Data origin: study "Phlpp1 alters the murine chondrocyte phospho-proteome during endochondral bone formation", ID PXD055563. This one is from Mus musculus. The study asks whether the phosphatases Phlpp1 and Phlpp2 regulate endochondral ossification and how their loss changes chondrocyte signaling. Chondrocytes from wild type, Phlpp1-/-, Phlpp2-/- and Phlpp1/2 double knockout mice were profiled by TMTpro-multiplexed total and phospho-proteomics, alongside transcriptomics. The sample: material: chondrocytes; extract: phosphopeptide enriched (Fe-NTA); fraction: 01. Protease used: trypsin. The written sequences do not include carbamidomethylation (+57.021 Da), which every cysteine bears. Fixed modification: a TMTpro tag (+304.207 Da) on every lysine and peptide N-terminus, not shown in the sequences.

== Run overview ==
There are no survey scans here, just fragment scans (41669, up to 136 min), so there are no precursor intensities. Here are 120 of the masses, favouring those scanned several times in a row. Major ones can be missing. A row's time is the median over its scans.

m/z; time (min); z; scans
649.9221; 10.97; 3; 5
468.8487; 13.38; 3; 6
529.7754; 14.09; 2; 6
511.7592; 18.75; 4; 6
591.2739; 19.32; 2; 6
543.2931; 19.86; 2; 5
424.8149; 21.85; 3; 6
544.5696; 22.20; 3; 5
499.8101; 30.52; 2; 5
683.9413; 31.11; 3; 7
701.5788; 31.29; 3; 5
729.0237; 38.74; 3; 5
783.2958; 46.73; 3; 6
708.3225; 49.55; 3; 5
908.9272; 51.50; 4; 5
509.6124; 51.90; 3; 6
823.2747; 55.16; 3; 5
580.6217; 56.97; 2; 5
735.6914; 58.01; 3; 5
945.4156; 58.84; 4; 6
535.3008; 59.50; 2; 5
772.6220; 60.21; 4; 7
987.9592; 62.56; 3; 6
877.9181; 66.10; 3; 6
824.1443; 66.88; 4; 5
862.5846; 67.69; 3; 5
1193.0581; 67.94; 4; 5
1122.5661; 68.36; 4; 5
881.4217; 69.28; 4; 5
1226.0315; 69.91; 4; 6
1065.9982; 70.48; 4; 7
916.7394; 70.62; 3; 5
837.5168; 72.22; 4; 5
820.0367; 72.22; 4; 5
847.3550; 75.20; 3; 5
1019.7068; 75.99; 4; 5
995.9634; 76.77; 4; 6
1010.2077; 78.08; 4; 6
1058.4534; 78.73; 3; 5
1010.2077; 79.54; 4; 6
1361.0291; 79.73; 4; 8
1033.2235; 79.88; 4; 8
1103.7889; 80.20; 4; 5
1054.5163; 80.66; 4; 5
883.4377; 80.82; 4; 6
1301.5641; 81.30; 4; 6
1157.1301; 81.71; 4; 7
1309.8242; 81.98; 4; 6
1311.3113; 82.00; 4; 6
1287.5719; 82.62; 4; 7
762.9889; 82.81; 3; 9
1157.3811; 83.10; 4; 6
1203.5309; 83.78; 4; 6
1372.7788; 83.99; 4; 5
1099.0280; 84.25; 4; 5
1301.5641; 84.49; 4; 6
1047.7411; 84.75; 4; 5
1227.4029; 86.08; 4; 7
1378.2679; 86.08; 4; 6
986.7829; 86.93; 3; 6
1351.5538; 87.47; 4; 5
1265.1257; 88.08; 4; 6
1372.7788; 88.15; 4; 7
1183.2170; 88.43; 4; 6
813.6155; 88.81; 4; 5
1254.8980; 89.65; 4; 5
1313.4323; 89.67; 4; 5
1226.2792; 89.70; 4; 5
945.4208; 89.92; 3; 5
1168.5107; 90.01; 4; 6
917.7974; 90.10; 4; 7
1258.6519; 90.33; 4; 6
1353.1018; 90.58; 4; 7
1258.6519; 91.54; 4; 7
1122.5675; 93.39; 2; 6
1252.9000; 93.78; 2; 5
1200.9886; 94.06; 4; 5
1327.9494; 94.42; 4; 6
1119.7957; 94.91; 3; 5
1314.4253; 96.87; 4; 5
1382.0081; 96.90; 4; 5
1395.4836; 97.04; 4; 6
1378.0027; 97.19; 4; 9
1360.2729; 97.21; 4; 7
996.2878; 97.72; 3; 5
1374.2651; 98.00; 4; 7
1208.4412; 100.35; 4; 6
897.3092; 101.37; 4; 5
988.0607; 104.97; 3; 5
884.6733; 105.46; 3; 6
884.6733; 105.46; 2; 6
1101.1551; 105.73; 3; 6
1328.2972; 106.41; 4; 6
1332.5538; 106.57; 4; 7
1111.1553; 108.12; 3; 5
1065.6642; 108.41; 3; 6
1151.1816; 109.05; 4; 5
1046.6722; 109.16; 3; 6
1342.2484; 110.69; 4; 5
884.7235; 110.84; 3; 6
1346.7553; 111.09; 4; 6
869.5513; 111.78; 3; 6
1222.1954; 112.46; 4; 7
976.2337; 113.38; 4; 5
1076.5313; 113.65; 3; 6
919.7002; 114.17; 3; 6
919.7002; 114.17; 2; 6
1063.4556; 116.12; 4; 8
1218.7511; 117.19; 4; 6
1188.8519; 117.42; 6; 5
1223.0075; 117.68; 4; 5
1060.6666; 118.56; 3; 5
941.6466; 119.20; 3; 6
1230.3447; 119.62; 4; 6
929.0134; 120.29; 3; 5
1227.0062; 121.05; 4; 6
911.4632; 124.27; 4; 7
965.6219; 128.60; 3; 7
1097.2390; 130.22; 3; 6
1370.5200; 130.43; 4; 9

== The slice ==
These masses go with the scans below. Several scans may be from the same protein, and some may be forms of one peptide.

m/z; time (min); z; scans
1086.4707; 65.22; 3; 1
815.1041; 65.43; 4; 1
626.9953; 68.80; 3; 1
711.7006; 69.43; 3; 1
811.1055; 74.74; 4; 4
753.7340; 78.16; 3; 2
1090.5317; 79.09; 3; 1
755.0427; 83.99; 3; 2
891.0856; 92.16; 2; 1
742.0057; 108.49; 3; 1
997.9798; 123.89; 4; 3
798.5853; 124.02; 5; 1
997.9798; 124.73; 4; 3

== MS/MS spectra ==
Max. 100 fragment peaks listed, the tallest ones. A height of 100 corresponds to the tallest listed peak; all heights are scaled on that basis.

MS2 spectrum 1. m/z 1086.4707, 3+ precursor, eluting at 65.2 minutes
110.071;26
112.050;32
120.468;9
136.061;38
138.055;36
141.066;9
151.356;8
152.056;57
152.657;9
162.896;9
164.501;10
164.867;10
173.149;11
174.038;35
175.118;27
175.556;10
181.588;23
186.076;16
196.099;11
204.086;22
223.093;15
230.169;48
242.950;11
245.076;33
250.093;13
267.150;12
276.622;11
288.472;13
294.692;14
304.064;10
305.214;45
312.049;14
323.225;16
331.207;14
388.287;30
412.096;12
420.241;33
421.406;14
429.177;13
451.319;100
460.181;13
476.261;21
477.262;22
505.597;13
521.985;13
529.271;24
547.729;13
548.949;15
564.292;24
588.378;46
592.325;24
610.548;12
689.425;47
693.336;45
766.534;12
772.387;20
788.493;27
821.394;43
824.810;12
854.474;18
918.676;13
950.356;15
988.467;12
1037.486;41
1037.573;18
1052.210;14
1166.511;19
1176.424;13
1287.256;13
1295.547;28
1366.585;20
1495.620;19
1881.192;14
Explained peaks:
- y1, 451.319
- y2, 588.378
- y2++, 294.692
- y3, 689.425
- y4, 788.493
- b1, 420.241
- b2, 477.262
- b3, 564.292
- b4, 693.336
- b5, 821.394
- b8, 1166.511
- b9, 1295.547
- b10, 1366.585
- b11, 1495.620
- imm. H, 110.071
- whole tag, 305.214
Leading candidate: DGSEQTDEEAEGPFS[Phospho]DDEM[Oxidation]VTHK, secure

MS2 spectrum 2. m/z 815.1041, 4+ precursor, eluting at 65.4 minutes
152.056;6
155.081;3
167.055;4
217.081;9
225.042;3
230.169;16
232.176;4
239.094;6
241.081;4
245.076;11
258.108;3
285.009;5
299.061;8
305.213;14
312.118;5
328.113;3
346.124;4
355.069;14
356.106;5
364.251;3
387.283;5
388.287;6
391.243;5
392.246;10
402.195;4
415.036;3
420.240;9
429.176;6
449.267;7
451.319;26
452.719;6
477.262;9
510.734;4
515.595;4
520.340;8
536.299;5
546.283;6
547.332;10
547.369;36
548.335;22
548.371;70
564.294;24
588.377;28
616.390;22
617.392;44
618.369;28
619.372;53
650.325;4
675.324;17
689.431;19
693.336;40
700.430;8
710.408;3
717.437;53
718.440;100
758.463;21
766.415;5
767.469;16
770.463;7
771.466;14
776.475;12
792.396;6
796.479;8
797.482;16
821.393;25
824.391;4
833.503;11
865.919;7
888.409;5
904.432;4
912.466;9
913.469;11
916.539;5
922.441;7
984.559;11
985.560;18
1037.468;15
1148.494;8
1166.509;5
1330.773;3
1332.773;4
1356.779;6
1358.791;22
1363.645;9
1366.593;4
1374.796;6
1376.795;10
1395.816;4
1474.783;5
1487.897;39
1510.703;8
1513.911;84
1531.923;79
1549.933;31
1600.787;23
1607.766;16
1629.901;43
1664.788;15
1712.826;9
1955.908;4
Same neutral mass as scan 1, in a different charge state and at about the same time. Recurring here: that scan's b3, b4, b5, b8, b10, y1, y2 and y3.
Explained peaks:
- y1, 451.319
- y2, 588.377
- y3, 689.431
- b1, 420.240
- b2, 477.262
- b3, 564.294
- b4, 693.336
- b5, 821.393
- b6, 922.441
- b7, 1037.468
- b8, 1166.509
- b10, 1366.593
- y4-NH3, 771.466
- y9-H3PO4, 1363.645
- y10-H3PO4, 1510.703
- y11-H3PO4, 1607.766
- y12-H3PO4, 1664.788
- b3-H2O, 546.283
- b4-H2O, 675.324
- b6-H2O, 904.432
- b8-H2O, 1148.494
- a1, 392.246
- a2, 449.267
- a3, 536.299
- AEG internal, 258.108
- TDE-H2O internal, 328.113
- TDE internal, 346.124
- whole tag, 305.213
Leading candidate: DGSEQTDEEAEGPFS[Phospho]DDEM[Oxidation]VTHK, secure

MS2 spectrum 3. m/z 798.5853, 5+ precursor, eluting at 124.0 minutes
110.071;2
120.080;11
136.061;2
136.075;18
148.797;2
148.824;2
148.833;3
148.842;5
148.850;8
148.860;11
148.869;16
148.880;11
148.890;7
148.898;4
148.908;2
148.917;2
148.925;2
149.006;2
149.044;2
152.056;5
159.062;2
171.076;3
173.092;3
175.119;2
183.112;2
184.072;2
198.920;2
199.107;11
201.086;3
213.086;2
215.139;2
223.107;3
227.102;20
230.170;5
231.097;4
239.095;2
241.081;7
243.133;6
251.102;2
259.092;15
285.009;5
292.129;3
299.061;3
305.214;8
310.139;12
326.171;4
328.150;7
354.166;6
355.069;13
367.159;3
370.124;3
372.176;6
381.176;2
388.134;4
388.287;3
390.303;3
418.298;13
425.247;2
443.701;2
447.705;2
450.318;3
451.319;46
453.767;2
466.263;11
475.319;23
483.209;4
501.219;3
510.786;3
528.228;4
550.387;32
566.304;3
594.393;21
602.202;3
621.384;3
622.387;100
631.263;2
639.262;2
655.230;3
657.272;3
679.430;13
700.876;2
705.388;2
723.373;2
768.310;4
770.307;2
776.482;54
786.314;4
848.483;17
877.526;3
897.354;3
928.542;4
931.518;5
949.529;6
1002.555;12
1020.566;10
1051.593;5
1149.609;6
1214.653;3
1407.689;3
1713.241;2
Explained peaks:
- y1, 451.319
- y2, 550.387
- y3, 679.430
- y4, 776.482
- y5, 877.526
- y7, 1051.593
- y8, 1214.653
- b1, 418.298
- b2, 475.319
- b3, 622.387
- b5, 848.483
- b6, 949.529
- b7, 1020.566
- b8, 1149.609
- b10, 1407.689
- b6-H2O, 931.518
- b7-H2O, 1002.555
- a1, 390.303
- a3, 594.393
- TA internal, 173.092
- TP internal, 199.107
- AE internal, 201.086
- ET-H2O internal, 213.086
- EL-CO internal, 215.139
- YS-CO internal, 223.107
- PE internal, 227.102
- ET internal, 231.097
- EE-H2O internal, 241.081
- EL internal, 243.133
- YS internal, 251.102
- EE internal, 259.092
- PET-H2O internal, 310.139
- PEV internal, 326.171
- PET internal, 328.150
- EEL-H2O internal, 354.166
- EEE-H2O internal, 370.124
- EEL internal, 372.176
- EEE internal, 388.134
- EEEL internal, 501.219
- PETAE internal, 528.228
- PETAEE internal, 657.272
- imm. F, 120.080
- imm. Y, 136.075
- whole tag, 305.214
Leading candidate: IGFPETAEEELEEIASENS[Phospho]DSIYSSTPEVK, outside chance; IGFPETAEEELEEIAS[Phospho]ENSDSIYSSTPEVK, outside chance; IGFPETAEEELEEIASENSDS[Phospho]IYSSTPEVK, outside chance

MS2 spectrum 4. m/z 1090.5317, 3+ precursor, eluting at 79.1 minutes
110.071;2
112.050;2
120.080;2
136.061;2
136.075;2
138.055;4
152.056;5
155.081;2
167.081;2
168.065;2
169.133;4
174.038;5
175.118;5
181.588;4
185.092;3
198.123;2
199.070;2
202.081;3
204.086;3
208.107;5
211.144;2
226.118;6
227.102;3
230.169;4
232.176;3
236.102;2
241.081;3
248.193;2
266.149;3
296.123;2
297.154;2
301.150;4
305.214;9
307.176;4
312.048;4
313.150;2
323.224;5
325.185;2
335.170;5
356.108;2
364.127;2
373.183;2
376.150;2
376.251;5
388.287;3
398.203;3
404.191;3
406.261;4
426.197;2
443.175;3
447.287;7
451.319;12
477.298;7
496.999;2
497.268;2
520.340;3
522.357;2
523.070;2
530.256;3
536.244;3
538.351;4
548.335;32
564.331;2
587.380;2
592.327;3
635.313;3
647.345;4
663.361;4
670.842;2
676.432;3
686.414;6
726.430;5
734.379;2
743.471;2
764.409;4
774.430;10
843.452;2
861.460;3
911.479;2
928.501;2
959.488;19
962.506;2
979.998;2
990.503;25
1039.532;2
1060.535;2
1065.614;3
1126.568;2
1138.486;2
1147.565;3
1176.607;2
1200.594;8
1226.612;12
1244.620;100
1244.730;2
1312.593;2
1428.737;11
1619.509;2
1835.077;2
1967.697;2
Explained peaks:
- y1, 175.118
- y6, 647.345
- y7, 734.379
- y9, 959.488
- y10, 1060.535
- y11, 1147.565
- y12, 1244.620
- y14, 1428.737
- y15++, 764.409
- y25++, 1312.593
- b1, 406.261
- b2, 477.298
- b3, 548.335
- b5, 774.430
- b6, 861.460
- b7, 990.503
- b9, 1176.607
- y3-NH3, 373.183
- y12-H2O, 1226.612
- y13-NH3++, 670.842
- b6-H2O, 843.452
- a3, 520.340
- a7, 962.506
- PS-H2O internal, 167.081
- PS internal, 185.092
- PQ-CO internal, 198.123
- IP internal, 211.144
- PQ internal, 226.118
- PE internal, 227.102
- PQS internal, 313.150
- S[Phospho]PV internal, 364.127
- PESE internal, 443.175
- whole tag, 305.214
Leading candidate: TAAPESEVSS[Phospho]PVSN[Deamidated]VAIPSTPQSTGVNTR picked at isotope +1, favoured; TAAPESEVSS[Phospho]PVSNVAIPSTPQSTGVNTR picked at isotope +2, outside chance

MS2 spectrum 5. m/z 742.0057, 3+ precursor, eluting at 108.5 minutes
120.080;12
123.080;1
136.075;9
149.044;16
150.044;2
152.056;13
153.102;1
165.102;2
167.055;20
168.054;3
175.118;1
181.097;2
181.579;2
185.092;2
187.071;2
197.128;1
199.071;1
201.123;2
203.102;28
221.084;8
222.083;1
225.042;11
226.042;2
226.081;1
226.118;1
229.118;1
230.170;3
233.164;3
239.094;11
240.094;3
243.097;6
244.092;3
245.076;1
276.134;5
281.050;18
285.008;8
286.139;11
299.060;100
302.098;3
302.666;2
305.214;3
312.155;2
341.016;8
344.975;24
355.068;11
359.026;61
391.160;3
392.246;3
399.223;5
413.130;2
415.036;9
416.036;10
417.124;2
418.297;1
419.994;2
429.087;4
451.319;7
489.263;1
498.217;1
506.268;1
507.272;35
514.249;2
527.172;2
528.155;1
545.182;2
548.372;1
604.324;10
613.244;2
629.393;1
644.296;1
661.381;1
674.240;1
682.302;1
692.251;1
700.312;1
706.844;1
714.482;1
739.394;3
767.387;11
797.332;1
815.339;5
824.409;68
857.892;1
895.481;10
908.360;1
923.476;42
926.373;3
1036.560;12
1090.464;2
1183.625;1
Explained peaks:
- y2, 203.102
- b1, 392.246
- b2, 507.272
- b3, 604.324
- b4, 767.387
- b5, 824.409
- b6, 923.476
- b7, 1036.560
- b8, 1183.625
- y2-H2O, 185.092
- y3-H3PO4, 286.139
- y4-H3PO4, 399.223
- y5-H3PO4, 514.249
- y7-H3PO4, 700.312
- y8-H3PO4, 815.339
- y10-H3PO4, 1090.464
- b2-H2O, 489.263
- a4, 739.394
- a6, 895.481
- N[Deamidated]GE internal, 302.098
- FQN[Deamidated] internal, 391.160
- N[Deamidated]GED internal, 417.124
- imm. F, 120.080
- imm. Y, 136.075
- whole tag, 305.214
Leading candidate: SDPYGVIFQN[Deamidated]GEDLT[Phospho]PS, probable

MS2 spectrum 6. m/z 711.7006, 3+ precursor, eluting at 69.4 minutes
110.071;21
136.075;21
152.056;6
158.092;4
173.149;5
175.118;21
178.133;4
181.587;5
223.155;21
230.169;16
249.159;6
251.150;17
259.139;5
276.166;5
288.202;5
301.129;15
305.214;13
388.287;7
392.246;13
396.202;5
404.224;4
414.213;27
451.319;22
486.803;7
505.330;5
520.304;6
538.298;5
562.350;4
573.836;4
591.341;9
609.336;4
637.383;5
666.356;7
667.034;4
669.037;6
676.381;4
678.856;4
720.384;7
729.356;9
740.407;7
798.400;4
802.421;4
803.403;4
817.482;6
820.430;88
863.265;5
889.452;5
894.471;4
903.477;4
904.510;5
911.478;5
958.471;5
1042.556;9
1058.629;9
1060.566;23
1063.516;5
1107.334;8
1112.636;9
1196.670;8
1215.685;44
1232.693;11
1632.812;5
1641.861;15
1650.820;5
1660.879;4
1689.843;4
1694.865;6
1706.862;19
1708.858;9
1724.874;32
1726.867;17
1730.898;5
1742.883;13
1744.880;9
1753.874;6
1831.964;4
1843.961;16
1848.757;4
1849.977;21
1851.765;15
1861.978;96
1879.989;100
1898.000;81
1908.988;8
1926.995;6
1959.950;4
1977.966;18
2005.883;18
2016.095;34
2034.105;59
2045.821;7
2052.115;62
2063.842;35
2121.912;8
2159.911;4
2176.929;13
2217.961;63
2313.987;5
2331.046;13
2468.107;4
Explained peaks: none made
Leading candidate: no peptide assigned

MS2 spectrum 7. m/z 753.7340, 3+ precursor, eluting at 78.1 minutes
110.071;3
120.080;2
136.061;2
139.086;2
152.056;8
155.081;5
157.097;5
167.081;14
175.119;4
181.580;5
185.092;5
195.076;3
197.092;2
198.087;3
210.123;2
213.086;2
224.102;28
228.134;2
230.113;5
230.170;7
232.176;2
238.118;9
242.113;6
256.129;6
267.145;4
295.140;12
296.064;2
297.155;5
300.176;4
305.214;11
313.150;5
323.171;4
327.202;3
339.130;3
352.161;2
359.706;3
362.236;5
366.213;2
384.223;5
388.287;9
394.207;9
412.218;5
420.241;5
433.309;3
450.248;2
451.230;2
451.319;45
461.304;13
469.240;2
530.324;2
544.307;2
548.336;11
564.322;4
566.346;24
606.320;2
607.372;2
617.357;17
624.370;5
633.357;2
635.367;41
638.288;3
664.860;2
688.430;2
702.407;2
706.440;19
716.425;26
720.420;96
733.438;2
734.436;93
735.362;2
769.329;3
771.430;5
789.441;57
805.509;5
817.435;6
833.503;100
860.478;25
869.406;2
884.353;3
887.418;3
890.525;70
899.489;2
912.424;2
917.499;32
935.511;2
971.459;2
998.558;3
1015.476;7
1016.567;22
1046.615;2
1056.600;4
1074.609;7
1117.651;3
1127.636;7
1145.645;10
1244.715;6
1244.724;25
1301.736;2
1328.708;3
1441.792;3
Explained peaks:
- y1, 451.319
- y2, 566.346
- y4, 720.420
- y5, 887.418
- y7, 1015.476
- b1, 362.236
- b2, 461.304
- b3, 548.336
- b4, 635.367
- b5, 734.436
- b6, 833.503
- b7, 890.525
- b9, 1074.609
- b10, 1145.645
- b11, 1244.715
- b12, 1301.736
- y4-H2O, 702.407
- y5-H3PO4, 789.441
- y5-H2O, 869.406
- y6-H3PO4, 860.478
- y7-H3PO4, 917.499
- y8-H3PO4, 1016.567
- y9-H3PO4++, 544.307
- y12-H3PO4, 1328.708
- y12-H3PO4++, 664.860
- b3-H2O, 530.324
- b4-H2O, 617.357
- b5-H2O, 716.425
- b9-H2O, 1056.600
- b10-H2O, 1127.636
- b14-H3PO4, 1441.792
- a2, 433.309
- a4, 607.372
- a5, 706.440
- a6, 805.509
- a9, 1046.615
- a10, 1117.651
- GP internal, 155.081
- VG internal, 157.097
- PS-H2O internal, 167.081
- PS internal, 185.092
- GPS-H2O internal, 224.102
- AVG internal, 228.134
- PSA-H2O internal, 238.118
- GPS internal, 242.113
- PSA internal, 256.129
- GAS[Phospho] internal, 296.064
- GPSA internal, 313.150
- PSAVG internal, 412.218
- whole tag, 305.214
Leading candidate: GVSSVVGPSAVGAS[Phospho]PGDK, secure

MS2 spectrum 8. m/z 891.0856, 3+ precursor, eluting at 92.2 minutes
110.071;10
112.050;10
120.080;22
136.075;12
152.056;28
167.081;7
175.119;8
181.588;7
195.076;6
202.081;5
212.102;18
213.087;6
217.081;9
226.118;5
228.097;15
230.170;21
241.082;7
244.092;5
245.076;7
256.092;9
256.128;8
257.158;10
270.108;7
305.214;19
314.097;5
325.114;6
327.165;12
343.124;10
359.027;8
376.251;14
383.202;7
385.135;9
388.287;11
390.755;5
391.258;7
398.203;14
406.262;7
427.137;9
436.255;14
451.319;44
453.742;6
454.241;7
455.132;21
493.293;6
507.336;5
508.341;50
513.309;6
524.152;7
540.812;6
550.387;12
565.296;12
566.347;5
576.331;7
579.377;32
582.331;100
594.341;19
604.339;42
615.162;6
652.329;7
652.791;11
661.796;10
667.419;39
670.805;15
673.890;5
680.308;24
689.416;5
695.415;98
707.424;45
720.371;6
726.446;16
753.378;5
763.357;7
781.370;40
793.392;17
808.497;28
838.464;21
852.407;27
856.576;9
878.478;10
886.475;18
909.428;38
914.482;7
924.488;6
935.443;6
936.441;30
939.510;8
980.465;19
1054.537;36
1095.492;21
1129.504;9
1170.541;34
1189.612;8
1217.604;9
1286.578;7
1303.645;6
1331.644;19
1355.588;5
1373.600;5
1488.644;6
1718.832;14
Explained peaks:
- y1, 451.319
- y2, 508.341
- y3, 579.377
- y4, 726.446
- y5, 886.475
- y6, 1129.504
- y8++, 670.805
- b1, 406.262
- b2, 493.293
- b3, 594.341
- b4, 707.424
- b5, 838.464
- b6, 939.510
- b7, 1054.537
- b8, 1217.604
- b9, 1331.644
- b3-H2O, 576.331
- b4-H2O, 689.416
- a3, 566.347
- a8, 1189.612
- a9, 1303.645
- PNY[Phospho] internal, 455.132
- PNY[Phospho]C internal, 615.162
- imm. F, 120.080
- imm. Y, 136.075
- whole tag, 305.214
Leading candidate: TSTIMTDYNPNY[Phospho]CFAGK, secure

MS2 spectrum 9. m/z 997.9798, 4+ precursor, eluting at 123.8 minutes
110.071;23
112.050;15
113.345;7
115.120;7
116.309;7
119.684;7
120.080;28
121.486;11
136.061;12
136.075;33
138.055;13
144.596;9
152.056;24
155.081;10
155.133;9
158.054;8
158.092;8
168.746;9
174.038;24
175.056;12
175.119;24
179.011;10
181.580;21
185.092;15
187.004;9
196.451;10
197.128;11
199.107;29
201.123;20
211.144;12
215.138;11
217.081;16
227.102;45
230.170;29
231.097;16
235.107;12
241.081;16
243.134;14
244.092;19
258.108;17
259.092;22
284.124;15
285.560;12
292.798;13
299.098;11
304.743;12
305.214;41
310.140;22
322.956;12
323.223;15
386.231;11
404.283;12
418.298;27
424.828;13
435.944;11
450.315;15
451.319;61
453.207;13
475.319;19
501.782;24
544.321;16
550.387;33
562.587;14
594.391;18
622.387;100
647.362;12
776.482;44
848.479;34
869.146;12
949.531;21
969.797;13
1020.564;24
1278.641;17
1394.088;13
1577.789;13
Explained peaks:
- y1, 451.319
- y2, 550.387
- y4, 776.482
- b1, 418.298
- b2, 475.319
- b3, 622.387
- b5, 848.479
- b6, 949.531
- b7, 1020.564
- b9, 1278.641
- a3, 594.391
- imm. F, 120.080
- imm. Y, 136.075
- whole tag, 305.214
Leading candidate: IGFPETAEEELEEIASENSDSIYSST[Phospho]PEVK, outside chance; IGFPETAEEELEEIASENSDSIY[Phospho]SSTPEVK, outside chance; IGFPETAEEELEEIASENSDSIYSS[Phospho]TPEVK, outside chance; IGFPETAEEELEEIASENSDSIYS[Phospho]STPEVK, outside chance

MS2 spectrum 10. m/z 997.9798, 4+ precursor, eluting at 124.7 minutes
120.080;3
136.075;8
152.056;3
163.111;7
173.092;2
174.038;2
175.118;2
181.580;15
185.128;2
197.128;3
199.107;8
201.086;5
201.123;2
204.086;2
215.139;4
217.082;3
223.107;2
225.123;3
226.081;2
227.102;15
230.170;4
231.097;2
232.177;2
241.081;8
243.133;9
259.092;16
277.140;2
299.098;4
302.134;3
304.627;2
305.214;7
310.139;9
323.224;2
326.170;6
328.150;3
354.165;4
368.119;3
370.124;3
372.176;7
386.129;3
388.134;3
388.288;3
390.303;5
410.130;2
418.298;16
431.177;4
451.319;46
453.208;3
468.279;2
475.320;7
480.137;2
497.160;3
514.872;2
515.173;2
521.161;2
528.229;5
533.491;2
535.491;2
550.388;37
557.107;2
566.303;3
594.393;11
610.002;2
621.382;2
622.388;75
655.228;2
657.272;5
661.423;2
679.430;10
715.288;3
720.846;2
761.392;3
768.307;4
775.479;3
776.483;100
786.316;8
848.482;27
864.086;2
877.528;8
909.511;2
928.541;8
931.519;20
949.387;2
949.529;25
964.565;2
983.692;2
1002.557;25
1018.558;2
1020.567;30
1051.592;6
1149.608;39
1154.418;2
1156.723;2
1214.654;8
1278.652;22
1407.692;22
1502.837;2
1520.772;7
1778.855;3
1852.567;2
Explained peaks:
- y1, 451.319
- y2, 550.388
- y3, 679.430
- y4, 776.483
- y5, 877.528
- y6, 964.565
- y7, 1051.592
- y8, 1214.654
- b1, 418.298
- b2, 475.320
- b3, 622.388
- b5, 848.482
- b6, 949.529
- b7, 1020.567
- b8, 1149.608
- b9, 1278.652
- b10, 1407.692
- b11, 1520.772
- b13, 1778.855
- y3-H2O, 661.423
- b6-H2O, 931.519
- b7-H2O, 1002.557
- a1, 390.303
- a3, 594.393
- TA internal, 173.092
- IA internal, 185.128
- TP internal, 199.107
- AE internal, 201.086
- EL-CO internal, 215.139
- SE internal, 217.082
- EL-H2O internal, 225.123
- PE internal, 227.102
- ET internal, 231.097
- EE-H2O internal, 241.081
- EL internal, 243.133
- EE internal, 259.092
- ETA internal, 302.134
- PET-H2O internal, 310.139
- PEV internal, 326.170
- PET internal, 328.150
- EEL-H2O internal, 354.165
- EEE-H2O internal, 370.124
- EEL internal, 372.176
- EEE internal, 388.134
- ETAE internal, 431.177
- PETAE internal, 528.229
- PETAEE internal, 657.272
- imm. F, 120.080
- imm. Y, 136.075
- whole tag, 305.214
Leading candidate: IGFPETAEEELEEIASENSDS[Phospho]IYSSTPEVK, outside chance; IGFPETAEEELEEIAS[Phospho]ENSDSIYSSTPEVK, outside chance; IGFPETAEEELEEIASENS[Phospho]DSIYSSTPEVK, outside chance

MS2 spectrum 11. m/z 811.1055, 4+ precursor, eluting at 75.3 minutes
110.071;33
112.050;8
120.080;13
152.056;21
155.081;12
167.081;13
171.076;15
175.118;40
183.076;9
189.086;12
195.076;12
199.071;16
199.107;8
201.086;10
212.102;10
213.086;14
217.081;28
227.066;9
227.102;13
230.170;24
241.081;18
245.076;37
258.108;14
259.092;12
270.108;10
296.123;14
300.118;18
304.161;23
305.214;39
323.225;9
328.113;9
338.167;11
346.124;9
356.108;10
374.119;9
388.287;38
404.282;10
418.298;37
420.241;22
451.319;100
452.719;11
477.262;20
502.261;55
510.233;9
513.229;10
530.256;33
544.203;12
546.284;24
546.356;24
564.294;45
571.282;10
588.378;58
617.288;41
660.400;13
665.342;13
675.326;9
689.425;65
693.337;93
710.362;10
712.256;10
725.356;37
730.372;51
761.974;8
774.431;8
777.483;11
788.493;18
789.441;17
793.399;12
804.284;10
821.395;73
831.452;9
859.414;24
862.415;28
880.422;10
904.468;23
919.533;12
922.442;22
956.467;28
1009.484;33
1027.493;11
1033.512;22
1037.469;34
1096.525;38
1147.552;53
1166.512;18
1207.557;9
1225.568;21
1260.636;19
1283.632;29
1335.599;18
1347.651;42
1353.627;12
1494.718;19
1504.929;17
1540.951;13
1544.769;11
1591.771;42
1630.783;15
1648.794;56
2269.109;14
Compared with scan 2, the neutral mass is about 15.99 Da lighter. Recurring here: that scan's b4, b5, b6, b7, b8, y1, y2 and y3.
Explained peaks:
- y1, 451.319
- y2, 588.378
- y3, 689.425
- y4, 788.493
- y5, 919.533
- b1, 420.241
- b2, 477.262
- b3, 564.294
- b4, 693.337
- b5, 821.395
- b6, 922.442
- b7, 1037.469
- b8, 1166.512
- y9-H3PO4, 1347.651
- y10-H3PO4, 1494.718
- y11-H3PO4, 1591.771
- y12-H3PO4, 1648.794
- b3-H2O, 546.284
- b4-H2O, 675.326
- a4, 665.342
- a5, 793.399
- AEG internal, 258.108
- TDE-H2O internal, 328.113
- TDE internal, 346.124
- DEE-H2O internal, 356.108
- DEE internal, 374.119
- imm. H, 110.071
- imm. F, 120.080
- whole tag, 305.214
Leading candidate: DGSEQTDEEAEGPFS[Phospho]DDEMVTHK, secure

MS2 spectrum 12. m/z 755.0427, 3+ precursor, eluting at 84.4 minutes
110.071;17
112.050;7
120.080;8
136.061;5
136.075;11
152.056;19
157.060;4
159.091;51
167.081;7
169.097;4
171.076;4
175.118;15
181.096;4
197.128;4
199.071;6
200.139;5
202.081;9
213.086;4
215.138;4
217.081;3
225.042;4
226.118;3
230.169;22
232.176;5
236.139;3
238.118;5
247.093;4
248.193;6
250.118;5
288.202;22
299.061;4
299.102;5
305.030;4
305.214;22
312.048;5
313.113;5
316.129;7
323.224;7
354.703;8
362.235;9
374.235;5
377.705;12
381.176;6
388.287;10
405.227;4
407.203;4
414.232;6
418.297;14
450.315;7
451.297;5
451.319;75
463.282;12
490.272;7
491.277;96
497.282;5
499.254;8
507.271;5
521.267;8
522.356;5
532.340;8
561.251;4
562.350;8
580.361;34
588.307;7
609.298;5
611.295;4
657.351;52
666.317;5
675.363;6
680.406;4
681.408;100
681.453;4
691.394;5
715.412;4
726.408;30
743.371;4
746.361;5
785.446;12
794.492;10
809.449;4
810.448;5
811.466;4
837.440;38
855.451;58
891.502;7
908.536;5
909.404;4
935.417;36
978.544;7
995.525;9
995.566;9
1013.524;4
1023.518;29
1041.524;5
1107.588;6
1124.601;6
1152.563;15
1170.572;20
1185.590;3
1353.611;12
Explained peaks:
- y1, 451.319
- y2, 580.361
- y3, 681.408
- y4, 794.492
- y5, 908.536
- y6, 995.566
- y7, 1124.601
- b1, 362.235
- b2, 491.277
- y2-H2O, 562.350
- y5-NH3, 891.502
- y6-NH3, 978.544
- y7-NH3, 1107.588
- b4-H3PO4, 657.351
- b6-H3PO4, 855.451
- b6-H2O, 935.417
- b7-H3PO4, 1041.524
- b8-H3PO4, 1170.572
- a2, 463.282
- IT-H2O internal, 197.128
- ES-H2O internal, 199.071
- SN internal, 202.081
- IT internal, 215.138
- ES internal, 217.081
- WE internal, 316.129
- imm. W, 159.091
- whole tag, 305.214
Leading candidate: GEPS[Phospho]PTWESNITEK, probable

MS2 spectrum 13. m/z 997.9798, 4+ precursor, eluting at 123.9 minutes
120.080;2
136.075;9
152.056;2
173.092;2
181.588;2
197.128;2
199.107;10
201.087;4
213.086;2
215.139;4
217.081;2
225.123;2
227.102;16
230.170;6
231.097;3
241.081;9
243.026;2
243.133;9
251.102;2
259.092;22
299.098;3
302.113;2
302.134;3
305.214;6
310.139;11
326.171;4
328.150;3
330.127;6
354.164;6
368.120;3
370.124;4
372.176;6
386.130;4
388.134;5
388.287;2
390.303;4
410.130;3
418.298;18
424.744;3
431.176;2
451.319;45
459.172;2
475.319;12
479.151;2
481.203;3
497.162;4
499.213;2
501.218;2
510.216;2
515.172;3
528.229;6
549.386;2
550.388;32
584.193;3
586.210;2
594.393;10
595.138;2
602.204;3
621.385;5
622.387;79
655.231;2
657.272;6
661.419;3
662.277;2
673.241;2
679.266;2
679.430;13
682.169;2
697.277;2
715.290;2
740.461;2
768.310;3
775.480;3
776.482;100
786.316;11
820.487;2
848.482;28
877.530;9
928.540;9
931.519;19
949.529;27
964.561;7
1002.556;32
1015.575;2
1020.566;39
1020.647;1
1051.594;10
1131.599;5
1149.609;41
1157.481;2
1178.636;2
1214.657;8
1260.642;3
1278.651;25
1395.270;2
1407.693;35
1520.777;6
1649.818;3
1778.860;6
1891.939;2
Explained peaks:
- y1, 451.319
- y2, 550.388
- y3, 679.430
- y4, 776.482
- y5, 877.530
- y6, 964.561
- y7, 1051.594
- y8, 1214.657
- b1, 418.298
- b2, 475.319
- b3, 622.387
- b5, 848.482
- b6, 949.529
- b7, 1020.566
- b8, 1149.609
- b9, 1278.651
- b10, 1407.693
- b11, 1520.777
- b12, 1649.818
- b13, 1778.860
- b14, 1891.939
- y3-H2O, 661.419
- b6-H2O, 931.519
- b7-H2O, 1002.556
- b8-H2O, 1131.599
- b9-H2O, 1260.642
- a1, 390.303
- a3, 594.393
- a5, 820.487
- TA internal, 173.092
- TP internal, 199.107
- AE internal, 201.087
- ET-H2O internal, 213.086
- EL-CO internal, 215.139
- EL-H2O internal, 225.123
- PE internal, 227.102
- ET internal, 231.097
- EE-H2O internal, 241.081
- EL internal, 243.133
- YS internal, 251.102
- EE internal, 259.092
- ETA internal, 302.134
- PET-H2O internal, 310.139
- PEV internal, 326.171
- PET internal, 328.150
- AEE internal, 330.127
- EEL-H2O internal, 354.164
- EEE-H2O internal, 370.124
- EEL internal, 372.176
- EEE internal, 388.134
- ETAE internal, 431.176
- AEEE internal, 459.172
- EEEL internal, 501.218
- PETAE internal, 528.229
- PETAEE internal, 657.272
- imm. F, 120.080
- imm. Y, 136.075
- whole tag, 305.214
Leading candidate: IGFPETAEEELEEIAS[Phospho]ENSDSIYSSTPEVK, outside chance; IGFPETAEEELEEIASENSDS[Phospho]IYSSTPEVK, outside chance; IGFPETAEEELEEIASENS[Phospho]DSIYSSTPEVK, outside chance

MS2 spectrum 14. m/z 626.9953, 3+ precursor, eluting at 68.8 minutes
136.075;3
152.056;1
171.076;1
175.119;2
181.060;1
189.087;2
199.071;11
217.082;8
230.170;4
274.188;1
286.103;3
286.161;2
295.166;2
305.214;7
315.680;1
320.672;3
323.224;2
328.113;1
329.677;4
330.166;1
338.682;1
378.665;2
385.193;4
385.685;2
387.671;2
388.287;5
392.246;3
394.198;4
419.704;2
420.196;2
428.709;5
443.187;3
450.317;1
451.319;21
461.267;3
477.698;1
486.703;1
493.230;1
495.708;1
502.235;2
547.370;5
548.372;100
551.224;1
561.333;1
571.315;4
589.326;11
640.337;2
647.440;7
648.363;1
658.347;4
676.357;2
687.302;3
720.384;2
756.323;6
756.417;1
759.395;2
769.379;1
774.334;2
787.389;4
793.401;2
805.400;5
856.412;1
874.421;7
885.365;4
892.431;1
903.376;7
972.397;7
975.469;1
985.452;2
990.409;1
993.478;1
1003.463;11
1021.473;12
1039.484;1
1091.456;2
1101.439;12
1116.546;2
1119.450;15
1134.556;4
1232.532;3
Explained peaks:
- y1, 451.319
- y2, 548.372
- y3, 647.440
- b1, 392.246
- b3, 687.302
- b4, 774.334
- b5, 903.376
- b6, 990.409
- b7, 1119.450
- b8, 1232.532
- b2-H3PO4, 461.267
- b3-H3PO4, 589.326
- b4-H3PO4, 676.357
- b4-H2O, 756.323
- b5-H3PO4, 805.400
- b5-H2O, 885.365
- b6-H3PO4, 892.431
- b6-H2O, 972.397
- b7-H3PO4, 1021.473
- b7-H2O, 1101.439
- b8-H3PO4, 1134.556
- a7, 1091.456
- SE-CO internal, 189.087
- SE-H2O internal, 199.071
- SE internal, 217.082
- SEI internal, 330.166
- whole tag, 305.214
Leading candidate: SS[Phospho]QSESEIVPK, probable

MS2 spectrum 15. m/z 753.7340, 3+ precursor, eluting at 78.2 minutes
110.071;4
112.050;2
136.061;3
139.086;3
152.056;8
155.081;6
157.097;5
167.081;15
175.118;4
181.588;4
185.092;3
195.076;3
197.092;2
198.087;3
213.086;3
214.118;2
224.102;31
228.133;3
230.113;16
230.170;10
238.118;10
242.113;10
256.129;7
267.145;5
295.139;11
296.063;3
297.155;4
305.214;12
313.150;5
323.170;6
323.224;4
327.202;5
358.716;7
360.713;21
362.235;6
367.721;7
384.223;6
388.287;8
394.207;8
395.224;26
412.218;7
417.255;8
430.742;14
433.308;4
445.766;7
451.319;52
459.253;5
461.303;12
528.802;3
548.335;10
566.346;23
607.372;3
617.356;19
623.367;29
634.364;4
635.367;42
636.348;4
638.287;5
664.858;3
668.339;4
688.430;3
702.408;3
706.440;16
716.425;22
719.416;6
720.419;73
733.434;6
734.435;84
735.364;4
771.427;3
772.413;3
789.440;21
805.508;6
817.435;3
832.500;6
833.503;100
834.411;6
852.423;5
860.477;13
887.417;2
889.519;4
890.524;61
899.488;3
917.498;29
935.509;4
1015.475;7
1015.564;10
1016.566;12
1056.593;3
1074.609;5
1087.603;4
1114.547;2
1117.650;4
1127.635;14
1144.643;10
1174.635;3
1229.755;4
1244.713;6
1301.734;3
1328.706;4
The same precursor as scan 7 and at about the same time. The peaks in common include scan 7's b9, b11, b12, y1, y2, y4, y5 and y7.
Explained peaks:
- y1, 451.319
- y2, 566.346
- y3, 623.367
- y4, 720.419
- y4++, 360.713
- y5, 887.417
- y7, 1015.475
- y8, 1114.547
- b1, 362.235
- b2, 461.303
- b3, 548.335
- b4, 635.367
- b5, 734.435
- b6, 833.503
- b7, 890.524
- b9, 1074.609
- b11, 1244.713
- b12, 1301.734
- y4-H2O, 702.408
- y5-H3PO4, 789.440
- y5-H3PO4++, 395.224
- y6-H3PO4, 860.477
- y6-H3PO4++, 430.742
- y7-H3PO4, 917.498
- y7-H3PO4++, 459.253
- y8-H3PO4, 1016.566
- y9-H3PO4, 1087.603
- y10-H3PO4, 1174.635
- y11-H3PO4++, 636.348
- y12-H3PO4, 1328.706
- y12-H3PO4++, 664.858
- b4-H2O, 617.356
- b5-H2O, 716.425
- b9-H2O, 1056.593
- b10-H2O, 1127.635
- a2, 433.308
- a4, 607.372
- a5, 706.440
- a6, 805.508
- GP internal, 155.081
- VG internal, 157.097
- PS-H2O internal, 167.081
- PS internal, 185.092
- GPS-H2O internal, 224.102
- AVG internal, 228.133
- PSA-H2O internal, 238.118
- GPS internal, 242.113
- PSA internal, 256.129
- GAS[Phospho] internal, 296.063
- GPSA internal, 313.150
- PSAVG internal, 412.218
- whole tag, 305.214
Leading candidate: GVSSVVGPSAVGAS[Phospho]PGDK, secure

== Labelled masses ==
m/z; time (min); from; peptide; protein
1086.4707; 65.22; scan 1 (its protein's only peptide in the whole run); DGSEQTDEEAEGPFS[Phospho]DDEM[Oxidation]VTHK; Reep3 (rests on one peptide)
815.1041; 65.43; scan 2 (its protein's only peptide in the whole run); DGSEQTDEEAEGPFS[Phospho]DDEM[Oxidation]VTHK; Reep3 (rests on one peptide)
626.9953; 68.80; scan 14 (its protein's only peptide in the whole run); SS[Phospho]QSESEIVPK; Hbs1l (rests on one peptide)
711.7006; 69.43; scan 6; not assigned; -
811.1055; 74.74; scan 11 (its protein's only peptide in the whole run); DGSEQTDEEAEGPFS[Phospho]DDEMVTHK; Reep3 (rests on one peptide)
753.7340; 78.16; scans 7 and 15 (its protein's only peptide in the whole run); GVSSVVGPSAVGAS[Phospho]PGDK; Dis3l2 (rests on one peptide)
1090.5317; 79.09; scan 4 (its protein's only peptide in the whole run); TAAPESEVSS[Phospho]PVSN[Deamidated]VAIPSTPQSTGVNTR picked at isotope +1 (uncertain); Setd5 (rests on one peptide)
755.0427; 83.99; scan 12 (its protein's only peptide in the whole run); GEPS[Phospho]PTWESNITEK; Setd5 (rests on one peptide)
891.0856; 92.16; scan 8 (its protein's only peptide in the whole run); TSTIMTDYNPNY[Phospho]CFAGK; Alk (rests on one peptide)
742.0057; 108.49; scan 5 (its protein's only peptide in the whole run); SDPYGVIFQN[Deamidated]GEDLT[Phospho]PS; Rin2 (rests on one peptide)
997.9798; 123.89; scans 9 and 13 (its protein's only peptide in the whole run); IGFPETAEEELEEIAS[Phospho]ENSDSIYSSTPEVK (site uncertain); Strap (rests on one peptide)
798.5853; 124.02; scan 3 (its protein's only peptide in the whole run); IGFPETAEEELEEIASENS[Phospho]DSIYSSTPEVK (site uncertain); Strap (rests on one peptide)
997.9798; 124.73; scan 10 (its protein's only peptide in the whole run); IGFPETAEEELEEIASENSDS[Phospho]IYSSTPEVK (site uncertain); Strap (rests on one peptide)

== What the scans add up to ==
- Scans 4 and 12: 2 peptides of Histone-lysine N-methyltransferase SETD5 (Setd5, Q5XJV7). These scans cover residues 560-588 and 1194-1207 of its 1441 residues.